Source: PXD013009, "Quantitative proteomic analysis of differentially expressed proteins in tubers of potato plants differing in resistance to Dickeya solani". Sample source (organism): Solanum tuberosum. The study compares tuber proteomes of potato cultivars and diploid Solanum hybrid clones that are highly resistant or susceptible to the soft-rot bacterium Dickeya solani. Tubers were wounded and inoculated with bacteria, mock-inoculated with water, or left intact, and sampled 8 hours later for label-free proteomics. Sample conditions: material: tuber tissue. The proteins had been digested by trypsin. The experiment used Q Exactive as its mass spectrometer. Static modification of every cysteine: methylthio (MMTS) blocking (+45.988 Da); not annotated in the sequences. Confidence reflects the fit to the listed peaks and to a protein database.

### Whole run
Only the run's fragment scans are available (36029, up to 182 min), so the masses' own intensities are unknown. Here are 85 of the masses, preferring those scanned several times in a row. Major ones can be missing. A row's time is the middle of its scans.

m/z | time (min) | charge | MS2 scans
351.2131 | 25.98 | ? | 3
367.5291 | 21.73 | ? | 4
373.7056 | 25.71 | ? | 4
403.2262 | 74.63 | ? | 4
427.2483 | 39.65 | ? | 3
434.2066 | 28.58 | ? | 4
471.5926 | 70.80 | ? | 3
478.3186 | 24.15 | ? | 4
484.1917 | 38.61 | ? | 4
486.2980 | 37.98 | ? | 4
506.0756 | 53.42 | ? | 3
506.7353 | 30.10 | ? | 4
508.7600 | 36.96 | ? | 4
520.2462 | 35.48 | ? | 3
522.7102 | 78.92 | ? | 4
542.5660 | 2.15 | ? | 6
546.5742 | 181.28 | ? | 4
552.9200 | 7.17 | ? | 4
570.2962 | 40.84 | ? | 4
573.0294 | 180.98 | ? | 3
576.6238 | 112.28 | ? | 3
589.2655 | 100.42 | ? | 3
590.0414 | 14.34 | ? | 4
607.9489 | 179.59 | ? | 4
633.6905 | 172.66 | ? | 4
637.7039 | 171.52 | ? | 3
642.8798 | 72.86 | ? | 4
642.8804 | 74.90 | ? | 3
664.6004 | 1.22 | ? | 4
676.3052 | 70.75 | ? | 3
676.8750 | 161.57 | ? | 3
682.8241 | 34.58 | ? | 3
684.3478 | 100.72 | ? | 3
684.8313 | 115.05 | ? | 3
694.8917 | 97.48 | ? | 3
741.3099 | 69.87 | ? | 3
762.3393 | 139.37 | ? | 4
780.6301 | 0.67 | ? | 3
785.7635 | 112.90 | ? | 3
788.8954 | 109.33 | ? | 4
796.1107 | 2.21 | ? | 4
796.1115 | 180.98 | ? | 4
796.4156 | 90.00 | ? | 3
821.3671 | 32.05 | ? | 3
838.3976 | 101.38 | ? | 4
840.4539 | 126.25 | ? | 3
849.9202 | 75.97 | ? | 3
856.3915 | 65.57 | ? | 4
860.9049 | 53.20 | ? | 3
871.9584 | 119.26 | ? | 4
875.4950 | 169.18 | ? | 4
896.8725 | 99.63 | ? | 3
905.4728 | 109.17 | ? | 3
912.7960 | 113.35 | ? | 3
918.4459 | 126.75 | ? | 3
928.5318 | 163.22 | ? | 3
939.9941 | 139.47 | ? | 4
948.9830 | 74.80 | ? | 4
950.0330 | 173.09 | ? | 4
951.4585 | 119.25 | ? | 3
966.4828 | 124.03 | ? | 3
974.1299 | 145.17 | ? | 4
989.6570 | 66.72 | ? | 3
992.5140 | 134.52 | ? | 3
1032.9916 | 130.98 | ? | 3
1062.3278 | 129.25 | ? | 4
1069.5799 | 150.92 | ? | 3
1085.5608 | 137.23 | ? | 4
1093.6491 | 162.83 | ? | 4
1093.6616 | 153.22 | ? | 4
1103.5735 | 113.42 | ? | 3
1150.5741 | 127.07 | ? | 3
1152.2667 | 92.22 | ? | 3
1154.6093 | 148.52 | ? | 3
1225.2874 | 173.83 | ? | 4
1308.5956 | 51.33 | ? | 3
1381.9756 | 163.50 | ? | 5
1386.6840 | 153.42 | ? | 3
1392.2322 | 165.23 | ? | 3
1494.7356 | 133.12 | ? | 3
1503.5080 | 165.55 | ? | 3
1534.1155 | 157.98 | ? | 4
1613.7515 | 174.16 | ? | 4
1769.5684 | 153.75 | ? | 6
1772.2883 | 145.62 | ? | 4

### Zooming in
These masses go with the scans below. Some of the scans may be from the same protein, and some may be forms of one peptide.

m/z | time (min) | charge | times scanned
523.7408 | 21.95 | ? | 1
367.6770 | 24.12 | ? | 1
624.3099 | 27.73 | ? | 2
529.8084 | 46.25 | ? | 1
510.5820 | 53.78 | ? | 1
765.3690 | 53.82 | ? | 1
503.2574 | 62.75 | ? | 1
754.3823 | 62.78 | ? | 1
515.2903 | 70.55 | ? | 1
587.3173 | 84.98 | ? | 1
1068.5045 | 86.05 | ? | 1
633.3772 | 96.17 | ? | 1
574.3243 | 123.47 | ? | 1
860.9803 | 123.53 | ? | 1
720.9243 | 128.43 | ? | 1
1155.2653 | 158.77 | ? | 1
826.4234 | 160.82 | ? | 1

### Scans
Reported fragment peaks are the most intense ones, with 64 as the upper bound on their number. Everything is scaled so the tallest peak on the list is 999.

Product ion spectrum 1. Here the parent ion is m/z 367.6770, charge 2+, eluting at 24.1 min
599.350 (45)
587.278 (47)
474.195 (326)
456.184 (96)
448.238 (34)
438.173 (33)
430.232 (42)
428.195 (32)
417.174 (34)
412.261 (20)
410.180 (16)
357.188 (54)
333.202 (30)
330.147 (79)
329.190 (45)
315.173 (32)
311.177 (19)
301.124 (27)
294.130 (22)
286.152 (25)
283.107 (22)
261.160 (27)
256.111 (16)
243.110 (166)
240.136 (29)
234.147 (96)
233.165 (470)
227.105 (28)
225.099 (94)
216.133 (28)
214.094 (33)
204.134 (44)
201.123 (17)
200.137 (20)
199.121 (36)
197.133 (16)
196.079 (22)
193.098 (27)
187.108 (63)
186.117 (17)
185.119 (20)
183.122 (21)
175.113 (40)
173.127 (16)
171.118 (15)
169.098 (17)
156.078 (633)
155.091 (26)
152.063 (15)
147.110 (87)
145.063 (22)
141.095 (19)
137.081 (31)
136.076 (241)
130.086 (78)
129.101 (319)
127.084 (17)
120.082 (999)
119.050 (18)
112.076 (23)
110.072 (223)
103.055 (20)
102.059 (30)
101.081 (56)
Candidate sequences: no confident match

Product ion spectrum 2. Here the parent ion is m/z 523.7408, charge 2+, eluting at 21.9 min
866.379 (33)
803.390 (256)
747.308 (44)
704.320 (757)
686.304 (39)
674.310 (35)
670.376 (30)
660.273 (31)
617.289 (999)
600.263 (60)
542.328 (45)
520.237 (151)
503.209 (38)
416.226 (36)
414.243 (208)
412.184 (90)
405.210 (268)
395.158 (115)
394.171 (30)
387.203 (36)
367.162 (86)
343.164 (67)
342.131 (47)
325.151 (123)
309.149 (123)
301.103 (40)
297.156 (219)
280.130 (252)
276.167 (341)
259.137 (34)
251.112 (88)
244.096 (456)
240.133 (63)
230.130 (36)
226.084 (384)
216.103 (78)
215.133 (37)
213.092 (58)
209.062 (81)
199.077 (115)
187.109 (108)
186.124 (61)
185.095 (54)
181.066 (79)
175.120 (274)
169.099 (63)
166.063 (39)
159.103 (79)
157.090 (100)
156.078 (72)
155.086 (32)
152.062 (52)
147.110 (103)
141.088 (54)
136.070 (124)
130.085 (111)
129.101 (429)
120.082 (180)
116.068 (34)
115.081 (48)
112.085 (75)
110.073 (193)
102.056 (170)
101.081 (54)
Candidate sequences:
- ENVSPDETR - high, 99%
Explained peaks: 102.056 is a1; 169.099 is internal-VS-H2O; 175.120 is y1; 187.109 is internal-VS; 226.084 is b2-H2O; 244.096 is b2; 259.137 is y2-NH3; 276.167 is y2; 309.149 is y5²⁺; 325.151 is b3-H2O; 342.131 is internal-PDE; 343.164 is b3; 387.203 is y3-H2O; 405.210 is y3; 412.184 is b4-H2O; 503.209 is y4-NH3; 520.237 is y4; 600.263 is y5-NH3; 617.289 is y5; 686.304 is y6-H2O; 704.320 is y6; 803.390 is y7

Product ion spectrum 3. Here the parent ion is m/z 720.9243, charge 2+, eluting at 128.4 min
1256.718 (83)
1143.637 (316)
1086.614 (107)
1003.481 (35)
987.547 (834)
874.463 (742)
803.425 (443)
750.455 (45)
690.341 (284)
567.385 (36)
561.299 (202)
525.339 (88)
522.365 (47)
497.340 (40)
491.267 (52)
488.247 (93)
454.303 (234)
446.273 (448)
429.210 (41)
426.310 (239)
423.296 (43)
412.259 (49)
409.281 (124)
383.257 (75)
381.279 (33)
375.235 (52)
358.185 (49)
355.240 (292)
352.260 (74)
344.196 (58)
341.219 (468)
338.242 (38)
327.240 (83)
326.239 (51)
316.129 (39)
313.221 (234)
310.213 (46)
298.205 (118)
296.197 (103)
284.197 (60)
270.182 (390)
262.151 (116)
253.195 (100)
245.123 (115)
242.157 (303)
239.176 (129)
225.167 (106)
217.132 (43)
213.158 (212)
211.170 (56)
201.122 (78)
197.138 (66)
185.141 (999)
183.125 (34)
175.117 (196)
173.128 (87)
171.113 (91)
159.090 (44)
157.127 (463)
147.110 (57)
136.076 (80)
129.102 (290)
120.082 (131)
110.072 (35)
Candidate sequences:
- LALGVLALEDALSR - high, 99%
Explained peaks: 171.113 is internal-LG; 173.128 is internal-LS-CO; 175.117 is y1; 201.122 is internal-LS; 213.158 is internal-VL; 245.123 is y2-NH3; 262.151 is y2; 270.182 is internal-LGV; 284.197 is internal-VLA; 341.219 is internal-ALGV; 375.235 is y3; 426.310 is a5; 446.273 is y4; 454.303 is b5; 561.299 is y5; 567.385 is b6; 690.341 is y6; 803.425 is y7; 874.463 is y8; 987.547 is y9; 1086.614 is y10; 1143.637 is y11; 1256.718 is y12

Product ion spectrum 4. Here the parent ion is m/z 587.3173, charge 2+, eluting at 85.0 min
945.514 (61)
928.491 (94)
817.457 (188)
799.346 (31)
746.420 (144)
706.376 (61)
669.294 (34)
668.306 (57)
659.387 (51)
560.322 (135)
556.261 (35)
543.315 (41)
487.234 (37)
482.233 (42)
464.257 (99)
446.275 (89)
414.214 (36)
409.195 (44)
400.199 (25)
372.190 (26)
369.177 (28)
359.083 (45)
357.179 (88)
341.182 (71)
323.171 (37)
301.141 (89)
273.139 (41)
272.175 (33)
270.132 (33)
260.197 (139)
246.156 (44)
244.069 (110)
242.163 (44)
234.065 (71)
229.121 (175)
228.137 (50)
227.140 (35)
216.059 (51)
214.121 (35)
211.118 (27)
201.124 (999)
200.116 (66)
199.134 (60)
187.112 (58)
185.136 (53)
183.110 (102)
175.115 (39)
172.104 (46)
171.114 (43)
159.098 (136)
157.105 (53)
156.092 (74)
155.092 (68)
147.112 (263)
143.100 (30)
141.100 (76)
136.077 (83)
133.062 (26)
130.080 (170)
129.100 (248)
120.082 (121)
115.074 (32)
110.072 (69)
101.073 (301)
Candidate sequences:
- DIQASVNWLK - high, 99%
Explained peaks: 147.112 is y1; 201.124 is a2; 229.121 is b2; 260.197 is y2; 357.179 is b3; 372.190 is internal-ASVN; 400.199 is internal-VNW; 414.214 is internal-NWL; 446.275 is y3; 464.257 is y8-H2O²⁺; 487.234 is internal-SVNW; 560.322 is y4; 659.387 is y5; 746.420 is y6; 817.457 is y7; 928.491 is y8-NH3; 945.514 is y8

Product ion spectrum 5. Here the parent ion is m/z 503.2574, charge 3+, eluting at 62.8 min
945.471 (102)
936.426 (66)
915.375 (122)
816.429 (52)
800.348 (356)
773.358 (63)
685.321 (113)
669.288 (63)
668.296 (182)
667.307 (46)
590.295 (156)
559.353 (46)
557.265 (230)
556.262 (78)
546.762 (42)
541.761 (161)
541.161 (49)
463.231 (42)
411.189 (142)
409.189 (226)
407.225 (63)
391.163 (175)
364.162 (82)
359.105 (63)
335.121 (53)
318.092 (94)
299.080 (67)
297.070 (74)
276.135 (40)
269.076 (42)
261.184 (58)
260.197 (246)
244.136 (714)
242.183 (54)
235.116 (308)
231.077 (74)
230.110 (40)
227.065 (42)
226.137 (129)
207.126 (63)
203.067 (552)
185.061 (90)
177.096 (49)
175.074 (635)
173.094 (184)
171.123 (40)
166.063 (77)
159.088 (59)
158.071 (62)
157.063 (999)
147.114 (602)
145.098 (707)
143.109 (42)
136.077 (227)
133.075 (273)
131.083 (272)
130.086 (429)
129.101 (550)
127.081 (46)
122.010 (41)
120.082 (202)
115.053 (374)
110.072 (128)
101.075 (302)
Candidate sequences:
- TAGVPHEVYFYPK - high, 99%
Explained peaks: 110.072 is H immonium; 120.082 is F immonium; 129.101 is y1-H2O; 130.086 is y1-NH3; 136.077 is Y immonium; 145.098 is a2; 147.114 is y1; 173.094 is b2; 230.110 is b3; 364.162 is internal-PHE; 407.225 is y3; 463.231 is internal-VPHE; 541.761 is y8²⁺; 590.295 is y9²⁺; 773.358 is internal-PHEVYF; 816.429 is y6; 945.471 is y7

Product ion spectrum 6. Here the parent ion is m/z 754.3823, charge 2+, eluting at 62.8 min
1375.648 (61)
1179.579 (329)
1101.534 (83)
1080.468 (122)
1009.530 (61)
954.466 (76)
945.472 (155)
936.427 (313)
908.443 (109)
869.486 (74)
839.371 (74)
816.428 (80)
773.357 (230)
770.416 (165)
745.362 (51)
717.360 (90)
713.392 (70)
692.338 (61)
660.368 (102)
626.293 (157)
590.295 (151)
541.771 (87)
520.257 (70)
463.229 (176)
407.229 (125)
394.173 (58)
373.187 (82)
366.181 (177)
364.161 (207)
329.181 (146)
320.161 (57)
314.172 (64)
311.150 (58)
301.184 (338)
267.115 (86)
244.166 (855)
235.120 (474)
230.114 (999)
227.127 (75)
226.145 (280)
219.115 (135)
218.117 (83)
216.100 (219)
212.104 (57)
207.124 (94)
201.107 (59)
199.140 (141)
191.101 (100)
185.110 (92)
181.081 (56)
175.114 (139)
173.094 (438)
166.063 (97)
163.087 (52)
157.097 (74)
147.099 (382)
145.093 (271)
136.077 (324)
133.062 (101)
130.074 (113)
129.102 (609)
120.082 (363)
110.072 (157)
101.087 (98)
The same neutral mass as scan 5, at another charge and at about the same time. Shared peaks include that scan's b2, b3, y3, y6, y7, y8²⁺ and y9²⁺.
Candidate sequences:
- TAGVPHEVYFYPK - high, 99%
Explained peaks: 110.072 is H immonium; 120.082 is F immonium; 129.102 is y1-H2O; 136.077 is Y immonium; 157.097 is internal-GV; 173.094 is b2; 207.124 is internal-PH-CO; 212.104 is b3-H2O; 230.114 is b3; 235.120 is internal-PH; 244.166 is y2; 301.184 is a4; 329.181 is b4; 364.161 is internal-PHE; 407.229 is y3; 463.229 is internal-VPHE; 541.771 is y8²⁺; 590.295 is y9²⁺; 626.293 is internal-PHEVY; 692.338 is b7; 717.360 is y5; 773.357 is internal-PHEVYF; 816.428 is y6; 945.472 is y7; 954.466 is b9; 1101.534 is b10; 1179.579 is y9

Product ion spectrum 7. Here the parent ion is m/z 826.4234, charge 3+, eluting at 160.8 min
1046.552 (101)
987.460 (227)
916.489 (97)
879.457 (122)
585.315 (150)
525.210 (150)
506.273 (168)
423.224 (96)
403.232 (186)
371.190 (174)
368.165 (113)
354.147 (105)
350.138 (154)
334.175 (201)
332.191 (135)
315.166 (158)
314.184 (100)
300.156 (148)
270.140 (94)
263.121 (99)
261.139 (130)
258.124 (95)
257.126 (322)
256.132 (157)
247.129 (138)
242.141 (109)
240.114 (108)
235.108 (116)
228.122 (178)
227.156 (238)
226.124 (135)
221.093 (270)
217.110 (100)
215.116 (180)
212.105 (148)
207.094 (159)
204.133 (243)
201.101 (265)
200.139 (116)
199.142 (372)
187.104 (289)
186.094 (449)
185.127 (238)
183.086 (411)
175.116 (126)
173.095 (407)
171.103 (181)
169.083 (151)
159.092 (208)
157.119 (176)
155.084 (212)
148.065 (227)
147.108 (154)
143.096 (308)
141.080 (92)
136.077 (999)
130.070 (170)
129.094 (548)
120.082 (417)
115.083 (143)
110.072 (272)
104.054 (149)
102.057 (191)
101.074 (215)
Candidate sequences:
- EAGQSGDGIESLINKVESFLAQGK - low, 60%
Explained peaks: 102.057 is a1; 120.082 is F immonium; 173.095 is a2; 187.104 is y2-NH3; 204.133 is y2; 314.184 is y3-H2O; 315.166 is y3-NH3; 332.191 is y3; 403.232 is y4; 879.457 is y8; 1046.552 is y20²⁺

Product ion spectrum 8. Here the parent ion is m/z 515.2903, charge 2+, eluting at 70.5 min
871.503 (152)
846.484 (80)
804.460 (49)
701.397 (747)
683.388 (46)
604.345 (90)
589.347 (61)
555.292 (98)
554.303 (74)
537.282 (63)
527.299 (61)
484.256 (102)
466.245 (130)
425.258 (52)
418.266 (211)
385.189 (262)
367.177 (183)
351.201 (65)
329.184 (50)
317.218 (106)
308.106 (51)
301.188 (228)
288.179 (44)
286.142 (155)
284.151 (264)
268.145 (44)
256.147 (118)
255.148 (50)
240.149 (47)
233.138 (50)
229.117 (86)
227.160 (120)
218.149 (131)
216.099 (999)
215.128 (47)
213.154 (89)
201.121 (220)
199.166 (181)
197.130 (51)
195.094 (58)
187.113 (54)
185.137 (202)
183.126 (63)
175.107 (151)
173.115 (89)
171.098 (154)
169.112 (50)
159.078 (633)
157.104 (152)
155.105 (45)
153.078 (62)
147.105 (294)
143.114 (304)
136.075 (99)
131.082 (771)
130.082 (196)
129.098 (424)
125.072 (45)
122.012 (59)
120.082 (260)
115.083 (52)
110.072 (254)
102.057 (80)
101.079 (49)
Candidate sequences:
- SAGLPWTVAK - high, 99%
Explained peaks: 131.082 is a2; 159.078 is b2; 201.121 is y2-NH3; 216.099 is b3; 218.149 is y2; 301.188 is a4; 317.218 is y3; 329.184 is b4; 351.201 is y6²⁺; 367.177 is internal-PWT-H2O; 385.189 is internal-PWT; 418.266 is y4; 484.256 is internal-PWTV; 555.292 is internal-PWTVA; 604.345 is y5; 683.388 is y6-H2O; 701.397 is y6; 871.503 is y8

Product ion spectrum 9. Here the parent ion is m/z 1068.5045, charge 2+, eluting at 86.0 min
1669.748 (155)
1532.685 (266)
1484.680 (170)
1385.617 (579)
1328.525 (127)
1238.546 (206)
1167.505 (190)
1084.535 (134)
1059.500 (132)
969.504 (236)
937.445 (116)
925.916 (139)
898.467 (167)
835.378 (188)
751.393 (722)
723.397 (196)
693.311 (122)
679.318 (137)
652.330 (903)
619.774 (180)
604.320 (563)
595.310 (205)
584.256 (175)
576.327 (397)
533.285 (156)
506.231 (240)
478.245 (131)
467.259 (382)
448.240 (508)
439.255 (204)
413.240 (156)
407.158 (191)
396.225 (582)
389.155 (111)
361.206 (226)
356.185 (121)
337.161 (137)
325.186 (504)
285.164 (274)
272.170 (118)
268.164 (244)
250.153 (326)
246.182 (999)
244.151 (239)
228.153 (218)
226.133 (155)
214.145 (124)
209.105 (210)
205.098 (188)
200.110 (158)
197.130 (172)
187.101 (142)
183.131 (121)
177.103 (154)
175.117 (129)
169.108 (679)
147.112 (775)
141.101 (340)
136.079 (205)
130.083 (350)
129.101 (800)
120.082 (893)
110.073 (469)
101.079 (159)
Candidate sequences:
- APVQAHFGEDDAFVGFSDVK - high, 99%
Explained peaks: 110.073 is H immonium; 120.082 is F immonium; 129.101 is y1-H2O; 141.101 is a2; 147.112 is y1; 177.103 is internal-FG-CO; 197.130 is internal-PV; 205.098 is internal-FG; 209.105 is internal-AH; 246.182 is y2; 250.153 is b3-H2O; 268.164 is b3; 325.186 is internal-PVQ; 337.161 is internal-QAH; 361.206 is y3; 396.225 is b4; 407.158 is internal-GFSD; 448.240 is y4; 467.259 is b5; 533.285 is internal-PVQAH; 576.327 is a6; 584.256 is b11²⁺; 595.310 is y5; 604.320 is b6; 619.774 is b12²⁺; 652.330 is y6; 693.311 is b13²⁺; 723.397 is a7; 751.393 is b7; 835.378 is y15²⁺; 898.467 is y8; 925.916 is y17-H2O²⁺; 937.445 is b9; 969.504 is y9; 1059.500 is parent-H2O²⁺; 1084.535 is y10; 1167.505 is b11; 1238.546 is b12; 1385.617 is b13; 1484.680 is b14; 1532.685 is y14; 1669.748 is y15

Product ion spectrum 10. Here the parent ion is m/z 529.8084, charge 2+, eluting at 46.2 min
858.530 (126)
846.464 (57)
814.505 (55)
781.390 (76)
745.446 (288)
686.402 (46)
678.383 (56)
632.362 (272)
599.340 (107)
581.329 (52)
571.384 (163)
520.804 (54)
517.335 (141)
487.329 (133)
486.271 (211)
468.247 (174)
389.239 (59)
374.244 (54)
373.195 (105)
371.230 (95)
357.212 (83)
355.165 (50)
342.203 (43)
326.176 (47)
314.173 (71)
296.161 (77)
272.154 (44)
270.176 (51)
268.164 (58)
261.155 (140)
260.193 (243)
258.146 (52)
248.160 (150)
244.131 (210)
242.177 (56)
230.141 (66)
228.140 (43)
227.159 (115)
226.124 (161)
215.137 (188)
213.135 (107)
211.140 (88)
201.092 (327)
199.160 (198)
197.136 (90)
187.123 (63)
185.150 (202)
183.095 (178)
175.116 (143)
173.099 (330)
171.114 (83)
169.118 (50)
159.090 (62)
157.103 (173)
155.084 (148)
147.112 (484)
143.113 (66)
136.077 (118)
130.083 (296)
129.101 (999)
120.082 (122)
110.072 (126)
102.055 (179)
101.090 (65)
Candidate sequences:
- EALLDKELK - high, 99%
Explained peaks: 102.055 is a1; 129.101 is y1-H2O; 147.112 is y1; 296.161 is b3-H2O; 314.173 is b3; 342.203 is internal-LLD; 357.212 is internal-LDK; 371.230 is y3-H2O; 389.239 is y3; 517.335 is y4; 520.804 is parent-H2O²⁺; 632.362 is y5; 745.446 is y6; 858.530 is y7

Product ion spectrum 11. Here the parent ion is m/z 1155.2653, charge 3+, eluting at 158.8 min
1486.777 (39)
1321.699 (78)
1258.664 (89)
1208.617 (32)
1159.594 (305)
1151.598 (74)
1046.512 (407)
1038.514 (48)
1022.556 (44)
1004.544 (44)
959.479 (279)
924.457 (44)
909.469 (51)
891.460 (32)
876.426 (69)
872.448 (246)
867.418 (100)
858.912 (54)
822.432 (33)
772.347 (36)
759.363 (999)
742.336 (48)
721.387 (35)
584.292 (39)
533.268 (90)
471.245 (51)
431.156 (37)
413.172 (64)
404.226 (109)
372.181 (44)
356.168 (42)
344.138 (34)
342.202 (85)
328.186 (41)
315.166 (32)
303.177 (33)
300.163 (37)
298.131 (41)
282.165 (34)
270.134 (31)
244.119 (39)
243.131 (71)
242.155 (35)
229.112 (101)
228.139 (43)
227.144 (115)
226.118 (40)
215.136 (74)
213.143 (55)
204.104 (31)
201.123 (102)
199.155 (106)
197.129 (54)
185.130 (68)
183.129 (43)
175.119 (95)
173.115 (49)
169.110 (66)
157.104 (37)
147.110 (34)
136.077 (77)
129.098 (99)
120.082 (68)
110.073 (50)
Candidate sequences:
- EIEVLHTSLEGIDNNSLLDLVLSSLPEETQR - high, 99%
Explained peaks: 110.073 is H immonium; 175.119 is y1; 201.123 is internal-SL; 215.136 is a2; 243.131 is b2; 303.177 is y2; 315.166 is internal-NSL; 328.186 is internal-DLV; 342.202 is internal-IEV; 372.181 is b3; 404.226 is y3; 431.156 is internal-DNNS; 471.245 is b4; 533.268 is y4; 721.387 is b6; 742.336 is y6-NH3; 759.363 is y6; 822.432 is b7; 867.418 is b16-H2O²⁺; 872.448 is y7; 876.426 is b16²⁺; 891.460 is b8-H2O; 909.469 is b8; 924.457 is b17-NH3²⁺; 959.479 is y8; 1004.544 is b9-H2O; 1022.556 is b9; 1038.514 is b19-NH3²⁺; 1046.512 is y9; 1151.598 is b10; 1159.594 is y10; 1208.617 is b11; 1258.664 is y11; 1321.699 is b12; 1486.777 is y13

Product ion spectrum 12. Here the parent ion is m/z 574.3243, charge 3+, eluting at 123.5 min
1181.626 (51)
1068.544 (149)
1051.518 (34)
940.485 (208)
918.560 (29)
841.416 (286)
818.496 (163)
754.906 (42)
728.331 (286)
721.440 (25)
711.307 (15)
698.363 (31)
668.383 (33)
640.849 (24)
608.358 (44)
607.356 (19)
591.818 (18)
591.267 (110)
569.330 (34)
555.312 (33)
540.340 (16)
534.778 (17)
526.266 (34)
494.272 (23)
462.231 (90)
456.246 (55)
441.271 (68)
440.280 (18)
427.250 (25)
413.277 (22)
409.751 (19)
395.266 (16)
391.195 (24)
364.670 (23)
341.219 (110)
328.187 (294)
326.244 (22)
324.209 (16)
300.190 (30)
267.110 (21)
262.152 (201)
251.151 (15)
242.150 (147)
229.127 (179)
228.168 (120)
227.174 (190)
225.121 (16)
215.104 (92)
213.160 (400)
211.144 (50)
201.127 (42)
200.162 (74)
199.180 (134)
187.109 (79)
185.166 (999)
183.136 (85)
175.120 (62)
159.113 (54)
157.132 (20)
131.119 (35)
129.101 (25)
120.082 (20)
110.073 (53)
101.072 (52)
Candidate sequences:
- LVLDVLQVIHEAESR - high, 99%
Explained peaks: 101.072 is Q immonium; 110.073 is H immonium; 175.120 is y1; 185.166 is a2; 187.109 is internal-DV-CO; 213.160 is b2; 215.104 is internal-DV; 242.150 is internal-LQ; 251.151 is internal-IH; 262.152 is y2; 267.110 is internal-HE; 326.244 is b3; 328.187 is internal-VLD; 341.219 is internal-VLQ; 364.670 is y6²⁺; 391.195 is y3; 413.277 is a4; 441.271 is b4; 456.246 is internal-DVLQ; 462.231 is y4; 526.266 is y9-NH3²⁺; 534.778 is y9²⁺; 540.340 is b5; 591.267 is y5; 640.849 is y11²⁺; 698.363 is y12²⁺; 711.307 is y6-NH3; 728.331 is y6; 754.906 is y13²⁺; 841.416 is y7; 940.485 is y8; 1051.518 is y9-NH3; 1068.544 is y9; 1181.626 is y10

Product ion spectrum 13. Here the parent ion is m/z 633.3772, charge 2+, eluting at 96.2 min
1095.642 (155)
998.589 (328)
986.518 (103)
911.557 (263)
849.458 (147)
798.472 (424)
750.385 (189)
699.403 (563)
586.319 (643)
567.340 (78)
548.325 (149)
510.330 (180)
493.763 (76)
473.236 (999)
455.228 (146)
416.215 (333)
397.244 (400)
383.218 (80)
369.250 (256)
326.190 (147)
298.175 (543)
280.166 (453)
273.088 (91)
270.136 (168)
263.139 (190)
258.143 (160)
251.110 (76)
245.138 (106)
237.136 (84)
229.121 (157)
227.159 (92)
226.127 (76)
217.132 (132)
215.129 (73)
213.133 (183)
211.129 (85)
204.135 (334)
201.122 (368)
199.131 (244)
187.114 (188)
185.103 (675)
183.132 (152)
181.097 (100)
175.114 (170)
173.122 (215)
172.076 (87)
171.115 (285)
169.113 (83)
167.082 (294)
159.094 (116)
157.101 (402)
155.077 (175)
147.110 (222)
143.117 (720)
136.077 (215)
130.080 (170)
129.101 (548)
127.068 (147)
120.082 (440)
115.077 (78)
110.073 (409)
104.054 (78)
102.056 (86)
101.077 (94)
Candidate sequences:
- GIPSLVILGPDGK - high, 99%
Explained peaks: 129.101 is y1-H2O; 143.117 is a2; 171.115 is b2; 204.135 is y2; 280.166 is internal-IPS-H2O; 298.175 is internal-IPS; 397.244 is internal-PSLV; 416.215 is y4; 455.228 is y5-H2O; 473.236 is y5; 510.330 is internal-PSLVI; 548.325 is y11²⁺; 586.319 is y6; 699.403 is y7; 798.472 is y8; 911.557 is y9; 998.589 is y10; 1095.642 is y11

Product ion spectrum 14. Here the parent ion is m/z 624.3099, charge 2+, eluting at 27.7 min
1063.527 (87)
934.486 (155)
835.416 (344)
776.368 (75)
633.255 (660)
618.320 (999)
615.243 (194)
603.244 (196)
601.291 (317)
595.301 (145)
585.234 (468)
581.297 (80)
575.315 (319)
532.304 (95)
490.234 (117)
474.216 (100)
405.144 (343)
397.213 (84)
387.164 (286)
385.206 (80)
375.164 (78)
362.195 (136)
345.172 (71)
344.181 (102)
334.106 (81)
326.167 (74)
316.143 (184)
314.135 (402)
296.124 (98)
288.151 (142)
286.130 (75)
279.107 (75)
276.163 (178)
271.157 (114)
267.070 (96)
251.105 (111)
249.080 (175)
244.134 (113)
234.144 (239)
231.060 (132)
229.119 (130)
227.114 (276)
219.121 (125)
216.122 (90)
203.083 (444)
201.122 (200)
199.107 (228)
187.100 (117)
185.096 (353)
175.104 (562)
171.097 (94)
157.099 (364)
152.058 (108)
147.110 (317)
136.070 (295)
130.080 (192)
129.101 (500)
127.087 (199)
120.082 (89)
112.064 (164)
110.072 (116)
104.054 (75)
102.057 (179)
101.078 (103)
Candidate sequences:
- SPEVSTDAVQSK - high, 99%
Explained peaks: 129.101 is y1-H2O; 147.110 is y1; 157.099 is a2; 234.144 is y2; 296.124 is b3-H2O; 314.135 is b3; 345.172 is y3-NH3; 532.304 is y5; 601.291 is b6; 835.416 is y8; 934.486 is y9; 1063.527 is y10

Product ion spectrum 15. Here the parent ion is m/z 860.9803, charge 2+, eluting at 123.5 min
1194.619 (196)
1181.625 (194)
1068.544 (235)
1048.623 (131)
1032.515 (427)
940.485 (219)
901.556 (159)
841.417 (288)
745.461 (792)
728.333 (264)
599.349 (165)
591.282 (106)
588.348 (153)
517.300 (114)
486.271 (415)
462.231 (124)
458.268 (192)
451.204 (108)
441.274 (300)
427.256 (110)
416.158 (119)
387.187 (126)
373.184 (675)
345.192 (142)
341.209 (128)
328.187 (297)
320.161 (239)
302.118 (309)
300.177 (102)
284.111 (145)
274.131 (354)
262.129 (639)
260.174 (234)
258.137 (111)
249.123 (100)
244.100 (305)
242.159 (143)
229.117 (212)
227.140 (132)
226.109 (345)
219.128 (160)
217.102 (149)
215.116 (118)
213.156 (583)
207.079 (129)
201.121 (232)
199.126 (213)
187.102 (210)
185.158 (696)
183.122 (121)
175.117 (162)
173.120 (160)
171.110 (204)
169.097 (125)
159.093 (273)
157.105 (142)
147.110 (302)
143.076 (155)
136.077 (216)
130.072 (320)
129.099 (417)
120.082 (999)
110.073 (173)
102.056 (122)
Same neutral mass as scan 12, in a different charge state and at about the same time. The peaks in common include that scan's b4, y1, y4, y6, y7, y8, y9 and y10.
Candidate sequences:
- LVLDVLQVIHEAESR - high, 99%
Explained peaks: 102.056 is E immonium; 110.073 is H immonium; 175.117 is y1; 328.187 is internal-VLD; 373.184 is y3-H2O; 427.256 is internal-VLDV; 441.274 is b4; 462.231 is y4; 728.333 is y6; 841.417 is y7; 940.485 is y8; 1068.544 is y9; 1181.625 is y10

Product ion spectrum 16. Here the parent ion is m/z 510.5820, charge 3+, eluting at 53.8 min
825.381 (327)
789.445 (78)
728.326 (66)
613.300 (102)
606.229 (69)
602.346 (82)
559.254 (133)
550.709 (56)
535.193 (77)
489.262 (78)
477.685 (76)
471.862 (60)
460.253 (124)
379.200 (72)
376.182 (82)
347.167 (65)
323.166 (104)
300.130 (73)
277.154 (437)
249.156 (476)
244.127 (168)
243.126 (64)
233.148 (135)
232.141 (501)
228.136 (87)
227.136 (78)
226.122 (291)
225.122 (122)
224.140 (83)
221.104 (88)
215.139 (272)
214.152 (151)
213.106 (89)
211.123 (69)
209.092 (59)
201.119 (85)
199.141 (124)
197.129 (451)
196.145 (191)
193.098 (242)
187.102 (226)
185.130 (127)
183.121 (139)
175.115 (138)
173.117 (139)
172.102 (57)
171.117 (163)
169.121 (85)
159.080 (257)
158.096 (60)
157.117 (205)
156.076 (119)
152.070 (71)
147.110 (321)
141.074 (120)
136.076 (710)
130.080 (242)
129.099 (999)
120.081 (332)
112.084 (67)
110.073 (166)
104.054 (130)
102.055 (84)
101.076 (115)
Candidate sequences:
- QLGYDKPDSFTMK - fairly high, 90%
Explained peaks: 104.054 is M immonium; 120.081 is F immonium; 136.076 is Y immonium; 147.110 is y1; 214.152 is a2; 224.140 is b2-H2O; 225.122 is b2-NH3; 379.200 is y3; 559.254 is b5-H2O; 613.300 is y5; 728.326 is y6; 825.381 is y7

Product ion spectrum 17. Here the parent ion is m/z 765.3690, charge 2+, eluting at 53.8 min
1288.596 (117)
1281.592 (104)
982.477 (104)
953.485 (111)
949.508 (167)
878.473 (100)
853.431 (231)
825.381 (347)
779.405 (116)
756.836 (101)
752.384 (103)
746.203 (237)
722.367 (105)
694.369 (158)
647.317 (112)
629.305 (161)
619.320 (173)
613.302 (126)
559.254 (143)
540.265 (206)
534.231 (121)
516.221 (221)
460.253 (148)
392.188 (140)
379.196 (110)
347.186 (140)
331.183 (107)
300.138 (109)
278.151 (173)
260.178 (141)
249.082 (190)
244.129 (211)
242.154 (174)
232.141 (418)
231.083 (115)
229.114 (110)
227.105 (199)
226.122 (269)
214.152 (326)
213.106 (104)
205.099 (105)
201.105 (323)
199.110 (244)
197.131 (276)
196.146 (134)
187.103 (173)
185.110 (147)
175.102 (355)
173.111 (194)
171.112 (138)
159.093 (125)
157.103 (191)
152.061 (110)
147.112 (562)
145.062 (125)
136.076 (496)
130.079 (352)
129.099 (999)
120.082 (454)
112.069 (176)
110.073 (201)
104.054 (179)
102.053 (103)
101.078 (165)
Same neutral mass as scan 16, at another charge and at about the same time. Recurring here: that scan's y1, y3, y5 and y7.
Candidate sequences:
- QLGYDKPDSFTMK - high, 99%
Explained peaks: 104.054 is M immonium; 120.082 is F immonium; 136.076 is Y immonium; 147.112 is y1; 214.152 is a2; 242.154 is b2; 278.151 is y2; 379.196 is y3; 559.254 is b5-H2O; 613.302 is y5; 825.381 is y7; 953.485 is y8; 1288.596 is y11

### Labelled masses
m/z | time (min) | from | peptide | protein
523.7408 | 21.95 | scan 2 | ENVSPDETR | MICOS complex subunit MIC60 (A0ABQ7V7A1)
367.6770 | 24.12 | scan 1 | unknown | -
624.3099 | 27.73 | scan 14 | SPEVSTDAVQSK | MICOS complex subunit MIC60 (A0ABQ7V7A1)
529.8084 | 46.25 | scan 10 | EALLDKELK | MICOS complex subunit MIC60 (A0ABQ7V7A1)
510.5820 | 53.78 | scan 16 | QLGYDKPDSFTMK | Lumazine-binding domain-containing protein (A0ABQ7UAP0)
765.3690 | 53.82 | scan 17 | QLGYDKPDSFTMK | Lumazine-binding domain-containing protein (A0ABQ7UAP0)
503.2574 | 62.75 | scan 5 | TAGVPHEVYFYPK | Dienelactone hydrolase domain-containing protein (A0ABQ7UZZ1)
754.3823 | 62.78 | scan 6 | TAGVPHEVYFYPK | Dienelactone hydrolase domain-containing protein (A0ABQ7UZZ1)
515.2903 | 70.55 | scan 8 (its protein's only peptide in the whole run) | SAGLPWTVAK | Fumarylacetoacetase-like C-terminal domain-containing protein (A0ABQ7WW50) (rests on one peptide)
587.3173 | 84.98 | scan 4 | DIQASVNWLK | Dienelactone hydrolase domain-containing protein (A0ABQ7UZZ1)
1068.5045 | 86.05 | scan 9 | APVQAHFGEDDAFVGFSDVK | Dienelactone hydrolase domain-containing protein (A0ABQ7UZZ1)
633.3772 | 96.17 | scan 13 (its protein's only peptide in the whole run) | GIPSLVILGPDGK | protein-disulfide reductase (A0ABQ7V6H3) (rests on one peptide)
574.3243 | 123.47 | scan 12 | LVLDVLQVIHEAESR | MICOS complex subunit MIC60 (A0ABQ7V7A1)
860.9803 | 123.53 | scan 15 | LVLDVLQVIHEAESR | MICOS complex subunit MIC60 (A0ABQ7V7A1)
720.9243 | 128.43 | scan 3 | LALGVLALEDALSR | MICOS complex subunit MIC60 (A0ABQ7V7A1)
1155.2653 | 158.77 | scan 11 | EIEVLHTSLEGIDNNSLLDLVLSSLPEETQR | MICOS complex subunit MIC60 (A0ABQ7V7A1)
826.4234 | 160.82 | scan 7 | EAGQSGDGIESLINKVESFLAQGK (uncertain) | MICOS complex subunit MIC60 (A0ABQ7V7A1), if the peptide is right

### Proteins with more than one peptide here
- Scans 2, 3, 10, 11, 12, 14 and 15: 6 peptides of MICOS complex subunit MIC60 (KY290_023443, A0ABQ7V7A1). These scans cover residues 196-204, 219-230, 315-329, 367-375, 467-480 and 487-517 of its 639 residues. Scan 7 may belong here too.
- Scans 4, 5, 6 and 9: 3 peptides of Dienelactone hydrolase domain-containing protein (KY290_026937, A0ABQ7UZZ1). These scans cover residues 138-147, 198-217 and 228-240 of its 286 residues.